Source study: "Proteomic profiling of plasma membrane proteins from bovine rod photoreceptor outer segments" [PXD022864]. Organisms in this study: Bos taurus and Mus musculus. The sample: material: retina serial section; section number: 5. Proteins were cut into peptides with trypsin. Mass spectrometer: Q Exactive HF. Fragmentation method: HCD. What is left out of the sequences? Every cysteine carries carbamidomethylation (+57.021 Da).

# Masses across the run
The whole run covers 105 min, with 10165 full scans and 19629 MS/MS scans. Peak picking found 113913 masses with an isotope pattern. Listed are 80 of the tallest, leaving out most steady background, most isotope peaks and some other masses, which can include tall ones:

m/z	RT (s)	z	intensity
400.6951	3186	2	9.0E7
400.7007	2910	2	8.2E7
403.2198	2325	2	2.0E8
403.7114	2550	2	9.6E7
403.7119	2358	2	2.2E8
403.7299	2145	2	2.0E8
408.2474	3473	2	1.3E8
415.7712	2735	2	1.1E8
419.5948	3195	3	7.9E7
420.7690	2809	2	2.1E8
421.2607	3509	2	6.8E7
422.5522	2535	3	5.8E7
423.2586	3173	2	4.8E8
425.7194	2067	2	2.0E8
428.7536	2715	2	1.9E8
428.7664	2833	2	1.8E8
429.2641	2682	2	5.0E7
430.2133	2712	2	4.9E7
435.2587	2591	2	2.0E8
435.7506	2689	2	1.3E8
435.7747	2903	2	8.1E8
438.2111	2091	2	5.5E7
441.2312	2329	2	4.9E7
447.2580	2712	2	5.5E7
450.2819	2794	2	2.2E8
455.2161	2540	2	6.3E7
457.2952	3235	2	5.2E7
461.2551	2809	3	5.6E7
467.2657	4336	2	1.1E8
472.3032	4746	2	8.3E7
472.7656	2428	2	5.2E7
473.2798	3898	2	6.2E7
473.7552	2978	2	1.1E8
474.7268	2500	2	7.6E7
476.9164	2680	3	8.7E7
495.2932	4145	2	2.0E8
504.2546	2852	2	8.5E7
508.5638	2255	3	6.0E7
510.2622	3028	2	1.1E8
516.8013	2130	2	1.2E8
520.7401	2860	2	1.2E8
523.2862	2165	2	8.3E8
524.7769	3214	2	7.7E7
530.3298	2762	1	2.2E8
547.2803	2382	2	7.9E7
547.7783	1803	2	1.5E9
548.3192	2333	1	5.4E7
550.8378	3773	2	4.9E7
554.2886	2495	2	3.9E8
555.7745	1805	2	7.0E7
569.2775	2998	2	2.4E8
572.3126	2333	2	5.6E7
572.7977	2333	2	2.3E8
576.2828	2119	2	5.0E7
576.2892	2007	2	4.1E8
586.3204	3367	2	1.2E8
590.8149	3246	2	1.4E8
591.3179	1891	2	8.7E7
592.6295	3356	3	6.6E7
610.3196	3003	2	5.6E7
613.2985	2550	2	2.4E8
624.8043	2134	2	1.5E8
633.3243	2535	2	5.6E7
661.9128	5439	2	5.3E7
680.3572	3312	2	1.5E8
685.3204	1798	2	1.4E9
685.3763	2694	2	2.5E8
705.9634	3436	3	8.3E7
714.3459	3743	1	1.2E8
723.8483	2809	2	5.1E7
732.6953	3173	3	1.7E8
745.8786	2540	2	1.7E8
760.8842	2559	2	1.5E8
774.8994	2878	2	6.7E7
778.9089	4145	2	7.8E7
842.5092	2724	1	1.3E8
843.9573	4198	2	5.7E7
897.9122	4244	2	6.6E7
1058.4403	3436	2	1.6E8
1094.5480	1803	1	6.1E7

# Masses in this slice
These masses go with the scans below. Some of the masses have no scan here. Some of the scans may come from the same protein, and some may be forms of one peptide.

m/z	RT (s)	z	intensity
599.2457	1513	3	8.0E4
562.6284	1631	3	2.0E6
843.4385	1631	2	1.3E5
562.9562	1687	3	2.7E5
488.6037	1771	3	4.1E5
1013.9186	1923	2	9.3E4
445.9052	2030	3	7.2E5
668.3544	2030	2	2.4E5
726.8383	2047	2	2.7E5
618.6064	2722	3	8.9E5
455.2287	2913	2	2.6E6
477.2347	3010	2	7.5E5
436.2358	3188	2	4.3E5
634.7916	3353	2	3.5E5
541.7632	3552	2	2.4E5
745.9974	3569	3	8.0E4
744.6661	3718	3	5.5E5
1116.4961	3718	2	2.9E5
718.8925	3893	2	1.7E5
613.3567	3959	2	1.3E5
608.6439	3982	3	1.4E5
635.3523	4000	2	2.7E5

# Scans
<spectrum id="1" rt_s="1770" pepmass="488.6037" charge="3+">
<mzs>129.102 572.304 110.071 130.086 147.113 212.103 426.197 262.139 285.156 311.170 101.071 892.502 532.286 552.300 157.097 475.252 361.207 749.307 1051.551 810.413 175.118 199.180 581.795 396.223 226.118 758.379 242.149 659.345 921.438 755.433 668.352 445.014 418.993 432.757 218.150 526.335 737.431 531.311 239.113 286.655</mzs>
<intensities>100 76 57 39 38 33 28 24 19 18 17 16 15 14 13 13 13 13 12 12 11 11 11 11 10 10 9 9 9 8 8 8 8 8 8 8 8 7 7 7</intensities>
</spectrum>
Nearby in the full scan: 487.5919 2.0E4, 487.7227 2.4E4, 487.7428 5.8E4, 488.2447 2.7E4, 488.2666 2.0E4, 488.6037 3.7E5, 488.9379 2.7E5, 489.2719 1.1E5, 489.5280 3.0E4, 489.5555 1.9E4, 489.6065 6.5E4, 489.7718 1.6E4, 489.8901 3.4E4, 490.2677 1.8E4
Best hit: KGVQLQTHPNVDK
Posterior probability: 0.99
Peaks accounted for:
m/z 101.071: imm(Q)
m/z 110.071: imm(H)
m/z 129.102: y1-H2O
m/z 130.086: y1-NH3
m/z 147.113: y1
m/z 157.097: int(GV)
m/z 212.103: int(PN)
m/z 239.113: int(TH)
m/z 242.149: int(QL)
m/z 262.139: y2
m/z 285.156: int(GVQ)
m/z 286.655: y5 2+
m/z 311.170: int(PNV)
m/z 361.207: y3
m/z 396.223: b4-NH3
m/z 426.197: int(PNVD)
m/z 475.252: y4
m/z 526.335: b5
m/z 552.300: b10 2+
m/z 572.304: y5
m/z 581.795: y10-NH3 2+
m/z 659.345: b12 2+
m/z 668.352: y12 2+
m/z 737.431: b7-H2O
m/z 755.433: b7
m/z 810.413: y7
m/z 892.502: b8
m/z 921.438: y8-NH3
m/z 1051.551: y9

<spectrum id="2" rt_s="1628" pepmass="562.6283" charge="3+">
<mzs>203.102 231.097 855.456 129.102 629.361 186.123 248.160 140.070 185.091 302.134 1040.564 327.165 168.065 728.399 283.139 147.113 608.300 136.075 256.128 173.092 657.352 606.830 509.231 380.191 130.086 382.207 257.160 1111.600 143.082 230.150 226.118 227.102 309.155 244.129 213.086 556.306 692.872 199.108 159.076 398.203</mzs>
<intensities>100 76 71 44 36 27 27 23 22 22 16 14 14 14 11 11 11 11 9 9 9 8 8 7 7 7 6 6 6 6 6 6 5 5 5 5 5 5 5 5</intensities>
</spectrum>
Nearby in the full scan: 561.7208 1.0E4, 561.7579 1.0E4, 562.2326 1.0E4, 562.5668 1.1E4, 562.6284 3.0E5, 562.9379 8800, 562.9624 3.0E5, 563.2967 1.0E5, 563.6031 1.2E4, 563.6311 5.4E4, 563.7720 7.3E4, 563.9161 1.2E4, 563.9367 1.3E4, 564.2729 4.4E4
Best hit: TEAATTAGKPEPNAVTK
Posterior probability: 0.99
Peaks accounted for:
m/z 129.102: y1-H2O
m/z 130.086: y1-NH3
m/z 143.082: int(AA)
m/z 147.113: y1
m/z 173.092: int(AT)
m/z 186.123: int(GK)
m/z 199.108: int(PE-CO)
m/z 203.102: a2
m/z 213.086: b2-H2O
m/z 226.118: int(AAT-H2O)
m/z 227.102: int(PE)
m/z 230.150: y2-H2O
m/z 231.097: b2
m/z 244.129: int(AAT)
m/z 248.160: y2
m/z 257.160: int(AGK)
m/z 283.139: int(PNA)
m/z 302.134: b3
m/z 382.207: int(PNAV)
m/z 509.231: int(PEPNA)
m/z 556.306: y11 2+
m/z 606.830: y12 2+
m/z 608.300: int(PEPNAV)
m/z 629.361: y6
m/z 657.352: y13 2+
m/z 692.872: y14 2+
m/z 728.399: y15 2+
m/z 855.456: y8
m/z 1040.564: y10
m/z 1111.600: y11

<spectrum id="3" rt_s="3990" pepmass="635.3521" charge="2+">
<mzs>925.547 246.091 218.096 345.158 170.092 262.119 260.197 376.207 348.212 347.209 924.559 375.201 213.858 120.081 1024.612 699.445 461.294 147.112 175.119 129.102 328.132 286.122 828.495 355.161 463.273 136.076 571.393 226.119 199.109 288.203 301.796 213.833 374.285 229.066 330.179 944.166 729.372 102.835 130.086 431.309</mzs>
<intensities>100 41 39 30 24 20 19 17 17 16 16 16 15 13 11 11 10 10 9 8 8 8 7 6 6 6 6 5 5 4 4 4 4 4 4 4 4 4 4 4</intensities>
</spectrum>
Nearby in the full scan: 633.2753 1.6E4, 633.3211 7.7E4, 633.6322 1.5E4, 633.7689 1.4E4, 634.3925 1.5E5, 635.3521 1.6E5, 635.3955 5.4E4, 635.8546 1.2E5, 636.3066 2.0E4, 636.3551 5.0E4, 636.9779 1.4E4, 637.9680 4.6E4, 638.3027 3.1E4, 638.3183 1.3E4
Best hit: NMVPQ(+0.98)QALVIR
Posterior probability: 0.95
Peaks accounted for:
m/z 175.119: y1
m/z 218.096: a2
m/z 229.066: b2-NH3
m/z 246.091: b2
m/z 288.203: y2
m/z 328.132: b3-NH3
m/z 345.158: b3
m/z 355.161: int(PQ(+0.98)Q)
m/z 463.273: y8 2+
m/z 571.393: y5
m/z 699.445: y6
m/z 828.495: y7
m/z 925.547: y8
m/z 1024.612: y9

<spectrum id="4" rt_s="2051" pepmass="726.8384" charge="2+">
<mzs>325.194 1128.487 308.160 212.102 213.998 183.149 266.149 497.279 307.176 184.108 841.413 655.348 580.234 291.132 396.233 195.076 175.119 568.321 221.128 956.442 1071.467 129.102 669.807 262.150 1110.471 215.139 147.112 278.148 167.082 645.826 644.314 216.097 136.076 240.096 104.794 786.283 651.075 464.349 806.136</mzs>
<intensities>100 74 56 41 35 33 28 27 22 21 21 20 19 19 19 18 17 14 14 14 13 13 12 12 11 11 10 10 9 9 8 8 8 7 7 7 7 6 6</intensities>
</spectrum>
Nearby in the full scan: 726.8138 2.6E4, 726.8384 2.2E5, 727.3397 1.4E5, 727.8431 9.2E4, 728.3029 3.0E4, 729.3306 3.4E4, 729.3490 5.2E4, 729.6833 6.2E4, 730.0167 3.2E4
Best hit: no reliable match

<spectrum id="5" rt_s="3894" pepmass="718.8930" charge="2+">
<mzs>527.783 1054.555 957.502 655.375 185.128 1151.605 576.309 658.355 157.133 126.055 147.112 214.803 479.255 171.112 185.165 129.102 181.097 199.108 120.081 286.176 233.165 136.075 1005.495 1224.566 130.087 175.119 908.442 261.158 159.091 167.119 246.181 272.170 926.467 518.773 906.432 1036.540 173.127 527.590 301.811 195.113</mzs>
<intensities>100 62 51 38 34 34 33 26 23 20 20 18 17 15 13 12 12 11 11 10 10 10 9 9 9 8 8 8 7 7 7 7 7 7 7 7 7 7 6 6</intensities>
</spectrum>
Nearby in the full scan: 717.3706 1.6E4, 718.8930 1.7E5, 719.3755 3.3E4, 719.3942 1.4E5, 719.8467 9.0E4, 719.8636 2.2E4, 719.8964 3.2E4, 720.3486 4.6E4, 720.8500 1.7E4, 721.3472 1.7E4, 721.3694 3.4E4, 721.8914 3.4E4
Best hit: ALTPPPTTPEWVK
Posterior probability: 0.99
Peaks accounted for:
m/z 129.102: y1-H2O
m/z 130.087: y1-NH3
m/z 147.112: y1
m/z 157.133: a2
m/z 159.091: imm(W)
m/z 167.119: b2-H2O
m/z 171.112: int(TP-CO)
m/z 181.097: int(TP-H2O)
m/z 185.128: b2
m/z 195.113: int(PP)
m/z 199.108: int(TP)
m/z 246.181: y2
m/z 286.176: b3
m/z 479.255: y8 2+
m/z 518.773: y9-H2O 2+
m/z 527.783: y9 2+
m/z 576.309: y10 2+
m/z 658.355: y5
m/z 957.502: y8
m/z 1036.540: y9-H2O
m/z 1054.555: y9
m/z 1151.605: y10

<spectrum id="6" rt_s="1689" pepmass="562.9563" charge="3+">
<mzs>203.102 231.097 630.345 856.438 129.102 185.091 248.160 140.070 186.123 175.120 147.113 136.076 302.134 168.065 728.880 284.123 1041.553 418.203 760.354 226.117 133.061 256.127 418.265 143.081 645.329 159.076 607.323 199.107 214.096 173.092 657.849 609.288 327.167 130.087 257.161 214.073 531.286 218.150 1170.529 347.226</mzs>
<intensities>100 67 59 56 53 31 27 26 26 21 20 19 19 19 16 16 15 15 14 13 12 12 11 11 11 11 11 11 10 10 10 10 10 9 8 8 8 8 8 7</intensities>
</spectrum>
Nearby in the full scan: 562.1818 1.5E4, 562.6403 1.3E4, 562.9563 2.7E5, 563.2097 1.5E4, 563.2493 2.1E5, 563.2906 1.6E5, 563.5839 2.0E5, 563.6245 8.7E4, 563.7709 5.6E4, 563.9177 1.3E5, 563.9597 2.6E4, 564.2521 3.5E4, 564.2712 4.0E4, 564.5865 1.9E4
Compared with scan 2, the neutral mass is about 0.98 Da heavier. Shared peaks include that scan's b2, b3, y1 and y2. Moved by the same mass, divided by the ion's charge: scan 2's y6 to 630.345, y8 to 856.438, y10 to 1041.553, y12 2+ to 607.323, y13 2+ to 657.849.
Best hit: TEAATTAGKPEPN(+0.98)AVTK
Posterior probability: 0.98
Peaks accounted for:
m/z 129.102: y1-H2O
m/z 130.087: y1-NH3
m/z 143.081: int(AA)
m/z 147.113: y1
m/z 173.092: int(AT)
m/z 186.123: int(GK)
m/z 203.102: a2
m/z 231.097: b2
m/z 248.160: y2
m/z 257.161: int(AGK)
m/z 284.123: b3-H2O
m/z 302.134: b3
m/z 347.226: y3
m/z 418.265: y4
m/z 607.323: y12 2+
m/z 609.288: int(PEPN(+0.98)AV)
m/z 630.345: y6
m/z 657.849: y13 2+
m/z 728.880: y15 2+
m/z 856.438: y8
m/z 1041.553: y10

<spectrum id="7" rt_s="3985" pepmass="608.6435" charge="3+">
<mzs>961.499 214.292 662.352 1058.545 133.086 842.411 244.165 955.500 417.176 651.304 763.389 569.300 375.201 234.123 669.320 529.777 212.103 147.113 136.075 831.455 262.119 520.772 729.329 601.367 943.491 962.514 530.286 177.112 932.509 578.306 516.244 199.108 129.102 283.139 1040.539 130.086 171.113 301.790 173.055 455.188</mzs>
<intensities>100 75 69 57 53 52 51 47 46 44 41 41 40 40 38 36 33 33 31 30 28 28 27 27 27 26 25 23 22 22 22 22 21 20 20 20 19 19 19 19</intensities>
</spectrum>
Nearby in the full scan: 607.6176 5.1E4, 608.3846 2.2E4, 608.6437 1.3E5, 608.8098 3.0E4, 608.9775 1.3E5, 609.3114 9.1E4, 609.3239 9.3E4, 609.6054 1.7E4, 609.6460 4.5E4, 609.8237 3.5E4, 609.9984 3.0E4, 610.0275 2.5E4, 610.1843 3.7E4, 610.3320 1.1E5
Best hit: DGPNALTPPPTTPEW(+3.99)VK
Posterior probability: 0.85
Peaks accounted for:
m/z 129.102: y1-H2O
m/z 130.086: y1-NH3
m/z 147.113: y1
m/z 171.113: int(TP-CO)
m/z 173.055: b2
m/z 199.108: int(TP)
m/z 212.103: int(PN)
m/z 283.139: int(PNA)
m/z 417.176: int(PEW(+3.99))
m/z 455.188: b5
m/z 516.244: int(PEW(+3.99)V)
m/z 520.772: y9-H2O 2+
m/z 529.777: y9 2+
m/z 569.300: y10-H2O 2+
m/z 578.306: y10 2+
m/z 651.304: b7-H2O
m/z 662.352: y5
m/z 669.320: b7
m/z 943.491: y8-H2O
m/z 961.499: y8
m/z 1040.539: y9-H2O
m/z 1058.545: y9

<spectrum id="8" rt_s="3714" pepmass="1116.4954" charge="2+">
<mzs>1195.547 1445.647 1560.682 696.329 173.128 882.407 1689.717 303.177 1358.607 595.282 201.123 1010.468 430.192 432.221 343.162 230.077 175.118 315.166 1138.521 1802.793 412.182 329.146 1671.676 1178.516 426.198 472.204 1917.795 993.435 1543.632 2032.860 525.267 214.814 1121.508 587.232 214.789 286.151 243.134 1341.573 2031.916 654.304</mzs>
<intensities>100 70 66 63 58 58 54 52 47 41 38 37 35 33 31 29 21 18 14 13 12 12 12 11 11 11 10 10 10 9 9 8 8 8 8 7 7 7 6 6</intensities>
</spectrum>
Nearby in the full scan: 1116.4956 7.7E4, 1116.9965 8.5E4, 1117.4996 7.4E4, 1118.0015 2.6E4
Best hit: TVNDLEDSYGQQWTYEQR
Posterior probability: 0.99
Peaks accounted for:
m/z 173.128: a2
m/z 175.118: y1
m/z 201.123: b2
m/z 230.077: int(ND)
m/z 243.134: int(LE)
m/z 286.151: y2-NH3
m/z 303.177: y2
m/z 315.166: b3
m/z 329.146: int(VND)
m/z 343.162: int(NDL)
m/z 412.182: b4-H2O
m/z 430.192: b4
m/z 432.221: y3
m/z 472.204: int(NDLE)
m/z 525.267: b5-H2O
m/z 595.282: y4
m/z 654.304: b6-H2O
m/z 696.329: y5
m/z 882.407: y6
m/z 993.435: y7-NH3
m/z 1010.468: y7
m/z 1121.508: y8-NH3
m/z 1138.521: y8
m/z 1178.516: y9-NH3
m/z 1195.547: y9
m/z 1341.573: y10-NH3
m/z 1358.607: y10
m/z 1445.647: y11
m/z 1543.632: y12-NH3
m/z 1560.682: y12
m/z 1689.717: y13
m/z 1802.793: y14

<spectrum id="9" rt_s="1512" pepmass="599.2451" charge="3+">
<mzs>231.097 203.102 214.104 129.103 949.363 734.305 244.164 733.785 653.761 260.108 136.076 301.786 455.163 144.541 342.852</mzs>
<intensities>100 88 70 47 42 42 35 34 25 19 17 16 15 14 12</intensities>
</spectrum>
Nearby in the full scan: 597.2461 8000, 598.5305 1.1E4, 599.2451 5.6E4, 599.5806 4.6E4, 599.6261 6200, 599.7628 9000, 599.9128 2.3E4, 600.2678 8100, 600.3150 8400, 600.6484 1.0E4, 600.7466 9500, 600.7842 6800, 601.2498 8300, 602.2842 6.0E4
Best hit: TEVCGGDKGPCCACPK
Posterior probability: 0.90
Peaks accounted for:
m/z 129.103: y1-H2O
m/z 203.102: a2
m/z 231.097: b2
m/z 244.164: y2
m/z 260.108: int(VC)
m/z 653.761: y12 2+
m/z 733.785: y13 2+
m/z 949.363: y8

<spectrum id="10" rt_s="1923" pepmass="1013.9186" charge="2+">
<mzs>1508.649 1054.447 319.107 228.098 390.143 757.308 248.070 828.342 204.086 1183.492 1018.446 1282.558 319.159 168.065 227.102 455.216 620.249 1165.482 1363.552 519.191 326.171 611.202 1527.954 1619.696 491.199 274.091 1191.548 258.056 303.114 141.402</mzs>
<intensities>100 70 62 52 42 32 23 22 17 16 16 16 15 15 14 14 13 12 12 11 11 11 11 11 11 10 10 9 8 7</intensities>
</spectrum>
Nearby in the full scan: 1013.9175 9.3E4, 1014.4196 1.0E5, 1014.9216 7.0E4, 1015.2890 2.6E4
Best hit: SCAAEPEVEPEAHEGDGDK
Posterior probability: 0.99
Peaks accounted for:
m/z 227.102: int(EP)
m/z 248.070: b2
m/z 303.114: int(CAA)
m/z 319.107: b3
m/z 319.159: y3
m/z 326.171: int(PEV)
m/z 390.143: b4
m/z 455.216: int(EPEV)
m/z 519.191: b5
m/z 620.249: y6
m/z 757.308: y7
m/z 828.342: y8
m/z 1054.447: y10
m/z 1165.482: y11-H2O
m/z 1183.492: y11
m/z 1282.558: y12
m/z 1508.649: y14
m/z 1619.696: y15-H2O

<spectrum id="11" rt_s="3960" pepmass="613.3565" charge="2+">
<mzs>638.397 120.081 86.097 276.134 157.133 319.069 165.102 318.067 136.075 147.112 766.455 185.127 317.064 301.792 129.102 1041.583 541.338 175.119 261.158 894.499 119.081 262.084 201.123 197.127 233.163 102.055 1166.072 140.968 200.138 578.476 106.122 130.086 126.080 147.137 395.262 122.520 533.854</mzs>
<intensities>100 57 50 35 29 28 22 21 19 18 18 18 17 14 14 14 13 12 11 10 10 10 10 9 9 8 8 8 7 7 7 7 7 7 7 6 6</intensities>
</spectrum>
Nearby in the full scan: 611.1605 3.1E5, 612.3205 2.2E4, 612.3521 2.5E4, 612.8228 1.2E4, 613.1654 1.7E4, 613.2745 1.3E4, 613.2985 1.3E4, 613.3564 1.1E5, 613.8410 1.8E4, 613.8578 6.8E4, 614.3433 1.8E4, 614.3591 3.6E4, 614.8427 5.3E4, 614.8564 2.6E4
Best hit: AIFQQPPIGVR
Posterior probability: 0.50
Other possibilities: AIFQQPPLGVR 0.50
I/L variants: identical fragment masses.
Peaks accounted for (first sequence):
m/z 86.097: imm(L/I)
m/z 120.081: imm(F)
m/z 157.133: a2
m/z 175.119: y1
m/z 185.127: b2
m/z 233.163: int(IF-CO)
m/z 261.158: int(IF)
m/z 276.134: int(FQ)
m/z 541.338: y5
m/z 638.397: y6
m/z 766.455: y7
m/z 894.499: y8
m/z 1041.583: y9

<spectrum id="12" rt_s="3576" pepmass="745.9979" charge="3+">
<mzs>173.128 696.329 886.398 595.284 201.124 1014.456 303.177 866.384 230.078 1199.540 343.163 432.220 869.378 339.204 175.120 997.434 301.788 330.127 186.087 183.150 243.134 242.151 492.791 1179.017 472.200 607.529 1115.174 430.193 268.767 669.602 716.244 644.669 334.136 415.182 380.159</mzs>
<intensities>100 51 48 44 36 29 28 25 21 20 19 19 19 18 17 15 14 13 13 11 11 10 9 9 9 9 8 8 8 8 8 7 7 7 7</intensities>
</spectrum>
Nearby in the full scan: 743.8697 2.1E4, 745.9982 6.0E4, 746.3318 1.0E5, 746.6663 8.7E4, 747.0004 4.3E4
Against scan 8, the neutral mass is about 4.00 Da heavier. Recurring here: scan 8's b2, b4, y1, y2, y3, y4 and y5. Shifted by that mass: that scan's y6 to 886.398, y7 to 1014.456, y9 to 1199.540.
Best hit: TVNDLEDSYGQQW(+3.99)TYEQR
Posterior probability: 0.90
Peaks accounted for:
m/z 173.128: a2
m/z 175.120: y1
m/z 186.087: int(GQ)
m/z 201.124: b2
m/z 230.078: int(ND)
m/z 243.134: int(LE)
m/z 303.177: y2
m/z 343.163: int(NDL)
m/z 430.193: b4
m/z 432.220: y3
m/z 472.200: int(NDLE)
m/z 595.284: y4
m/z 696.329: y5
m/z 869.378: y6-NH3
m/z 886.398: y6
m/z 997.434: y7-NH3
m/z 1014.456: y7
m/z 1199.540: y9

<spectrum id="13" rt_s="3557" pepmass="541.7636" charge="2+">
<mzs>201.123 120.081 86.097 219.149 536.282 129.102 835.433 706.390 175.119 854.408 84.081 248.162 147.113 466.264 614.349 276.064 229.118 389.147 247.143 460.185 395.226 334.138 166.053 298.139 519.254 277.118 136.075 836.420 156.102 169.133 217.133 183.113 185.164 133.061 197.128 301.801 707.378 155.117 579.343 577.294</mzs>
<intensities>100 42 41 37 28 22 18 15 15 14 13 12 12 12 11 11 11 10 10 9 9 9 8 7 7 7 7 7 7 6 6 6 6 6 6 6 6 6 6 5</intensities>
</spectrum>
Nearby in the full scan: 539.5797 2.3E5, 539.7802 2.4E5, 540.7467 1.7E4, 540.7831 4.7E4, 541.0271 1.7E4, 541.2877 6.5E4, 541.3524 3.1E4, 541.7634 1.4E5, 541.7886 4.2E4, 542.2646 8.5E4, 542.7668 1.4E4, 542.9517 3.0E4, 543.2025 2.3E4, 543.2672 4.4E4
Best hit: DIDCIAFTK
Posterior probability: 0.99
Peaks accounted for:
m/z 84.081: imm(K-NH3)
m/z 86.097: imm(L/I)
m/z 120.081: imm(F)
m/z 129.102: y1-H2O
m/z 147.113: y1
m/z 201.123: a2
m/z 229.118: b2
m/z 248.162: y2
m/z 276.064: int(DC)
m/z 389.147: int(IDC)
m/z 395.226: y3
m/z 460.185: int(DCIA)
m/z 466.264: y4
m/z 579.343: y5
m/z 854.408: y7

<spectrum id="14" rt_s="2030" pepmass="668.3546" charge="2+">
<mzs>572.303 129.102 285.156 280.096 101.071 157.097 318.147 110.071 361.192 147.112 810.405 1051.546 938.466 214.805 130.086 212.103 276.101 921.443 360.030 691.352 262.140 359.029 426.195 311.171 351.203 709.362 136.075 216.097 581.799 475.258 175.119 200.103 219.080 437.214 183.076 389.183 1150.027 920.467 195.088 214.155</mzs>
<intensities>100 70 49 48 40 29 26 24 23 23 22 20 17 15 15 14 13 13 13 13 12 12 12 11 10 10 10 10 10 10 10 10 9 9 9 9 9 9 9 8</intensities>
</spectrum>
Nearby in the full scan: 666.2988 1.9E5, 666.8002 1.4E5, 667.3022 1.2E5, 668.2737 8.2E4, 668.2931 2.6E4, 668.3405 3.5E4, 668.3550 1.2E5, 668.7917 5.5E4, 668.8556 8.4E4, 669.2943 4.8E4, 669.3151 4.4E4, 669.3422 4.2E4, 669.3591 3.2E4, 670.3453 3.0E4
Compared with scan 1, the neutral mass is about 128.09 Da lighter. Recurring here: scan 1's y1, y2, y5, y7 and y9.
Best hit: GVQLQTHPNVDK
Posterior probability: 0.99
Peaks accounted for:
m/z 101.071: imm(Q)
m/z 110.071: imm(H)
m/z 129.102: a2
m/z 130.086: y1-NH3
m/z 147.112: y1
m/z 157.097: b2
m/z 212.103: int(PN)
m/z 262.140: y2
m/z 285.156: b3
m/z 311.171: int(PNV)
m/z 426.195: int(PNVD)
m/z 572.303: y5
m/z 581.799: y10-NH3 2+
m/z 691.352: y6-H2O
m/z 709.362: y6
m/z 810.405: y7
m/z 921.443: y8-NH3
m/z 938.466: y8
m/z 1051.546: y9

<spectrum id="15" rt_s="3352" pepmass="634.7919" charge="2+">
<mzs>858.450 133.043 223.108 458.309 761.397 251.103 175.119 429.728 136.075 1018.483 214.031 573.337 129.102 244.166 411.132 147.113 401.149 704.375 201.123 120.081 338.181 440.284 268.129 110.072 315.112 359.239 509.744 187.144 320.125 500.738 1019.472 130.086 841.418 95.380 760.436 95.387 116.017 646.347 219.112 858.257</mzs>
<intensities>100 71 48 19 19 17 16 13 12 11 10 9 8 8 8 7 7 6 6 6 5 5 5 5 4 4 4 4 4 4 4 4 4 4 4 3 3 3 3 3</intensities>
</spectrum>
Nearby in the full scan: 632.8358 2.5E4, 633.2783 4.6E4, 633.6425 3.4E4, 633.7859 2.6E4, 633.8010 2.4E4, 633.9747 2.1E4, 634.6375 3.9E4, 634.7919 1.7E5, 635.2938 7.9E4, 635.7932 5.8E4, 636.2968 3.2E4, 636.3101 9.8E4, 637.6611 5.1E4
Best hit: SYCPGMDVALR
Posterior probability: 0.99
Peaks accounted for:
m/z 133.043: imm(C(cam))
m/z 136.075: imm(Y)
m/z 175.119: y1
m/z 223.108: a2
m/z 251.103: b2
m/z 315.112: int(CPG)
m/z 359.239: y3
m/z 401.149: int(PGMD)
m/z 411.132: b3
m/z 429.728: y8 2+
m/z 458.309: y4
m/z 500.738: y9-H2O 2+
m/z 509.744: y9 2+
m/z 573.337: y5
m/z 704.375: y6
m/z 761.397: y7
m/z 841.418: y8-NH3
m/z 858.450: y8
m/z 1018.483: y9

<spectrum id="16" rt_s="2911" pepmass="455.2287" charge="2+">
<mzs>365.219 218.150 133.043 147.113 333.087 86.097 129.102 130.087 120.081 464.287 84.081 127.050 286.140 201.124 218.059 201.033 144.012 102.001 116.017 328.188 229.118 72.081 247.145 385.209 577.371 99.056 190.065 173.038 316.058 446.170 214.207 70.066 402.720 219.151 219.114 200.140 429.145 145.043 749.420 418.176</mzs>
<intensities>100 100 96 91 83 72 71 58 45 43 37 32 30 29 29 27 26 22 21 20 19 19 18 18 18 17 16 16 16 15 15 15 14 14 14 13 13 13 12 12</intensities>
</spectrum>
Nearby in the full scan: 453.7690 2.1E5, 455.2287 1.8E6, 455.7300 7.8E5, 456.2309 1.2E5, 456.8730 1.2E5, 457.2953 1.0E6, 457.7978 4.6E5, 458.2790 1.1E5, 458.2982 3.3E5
Best hit: CGDLVFAK
Posterior probability: 0.99
Peaks accounted for:
m/z 72.081: imm(V)
m/z 84.081: imm(K-NH3)
m/z 86.097: imm(L/I)
m/z 120.081: imm(F)
m/z 129.102: y1-H2O
m/z 130.087: y1-NH3
m/z 133.043: a1
m/z 147.113: y1
m/z 190.065: a2
m/z 200.140: y2-H2O
m/z 201.124: y2-NH3
m/z 218.059: b2
m/z 218.150: y2
m/z 219.114: int(FA)
m/z 219.151: int(VF-CO)
m/z 229.118: int(DL)
m/z 247.145: int(VF)
m/z 286.140: int(GDL)
m/z 328.188: int(DLV)
m/z 333.087: b3
m/z 365.219: y3
m/z 385.209: int(GDLV)
m/z 418.176: a4
m/z 446.170: b4
m/z 464.287: y4
m/z 577.371: y5
m/z 749.420: y7

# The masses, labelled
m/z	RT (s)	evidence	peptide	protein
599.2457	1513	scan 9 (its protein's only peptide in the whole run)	TEVCGGDKGPCCACPK	Igf1r (rests on one peptide)
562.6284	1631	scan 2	TEAATTAGKPEPNAVTK	Map4
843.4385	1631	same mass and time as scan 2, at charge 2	TEAATTAGKPEPNAVTK	Map4
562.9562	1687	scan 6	TEAATTAGKPEPN(+0.98)AVTK	Map4
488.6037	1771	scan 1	KGVQLQTHPNVDK	Arcn1
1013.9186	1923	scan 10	SCAAEPEVEPEAHEGDGDK	Hdgf
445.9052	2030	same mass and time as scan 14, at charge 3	GVQLQTHPNVDK	Arcn1
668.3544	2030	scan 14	GVQLQTHPNVDK	Arcn1
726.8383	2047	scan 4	not assigned	-
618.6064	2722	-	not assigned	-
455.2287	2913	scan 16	CGDLVFAK	Hdgf
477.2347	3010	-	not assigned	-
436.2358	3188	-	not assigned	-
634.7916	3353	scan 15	SYCPGMDVALR	Atp1a3
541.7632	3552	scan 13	DIDCIAFTK	Osgep
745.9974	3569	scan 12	TVNDLEDSYGQQW(+3.99)TYEQR	Atp1a3
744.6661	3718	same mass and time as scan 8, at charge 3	TVNDLEDSYGQQWTYEQR	Atp1a3
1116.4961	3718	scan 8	TVNDLEDSYGQQWTYEQR	Atp1a3
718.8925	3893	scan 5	ALTPPPTTPEWVK	Atp1a3 (or a close relative)
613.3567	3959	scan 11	AIFQQPPIGVR (I or L uncertain)	Dhx30
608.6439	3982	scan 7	DGPNALTPPPTTPEW(+3.99)VK	Atp1a3 (or a close relative)
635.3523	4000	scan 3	NMVPQ(+0.98)QALVIR	Atp1a3 (or a close relative)

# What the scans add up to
- Scans 1 and 14: 2 peptides of Coatomer subunit delta (Arcn1, Q5XJY5). These scans cover residues 323-335 of its 511 residues.
- Scans 3, 5, 7, 8, 12 and 15: 5 peptides of Sodium/potassium-transporting ATPase subunit alpha-3 (Atp1a3, Q6PIC6). These scans cover residues 65-81, 153-163, 884-901 and 959-969 of its 1013 residues. 3 of the peptides could also come from a close relative.
- Scans 10 and 16: 2 peptides of Hepatoma-derived growth factor (Hdgf, P51859). These scans cover residues 12-19 and 107-125 of its 237 residues.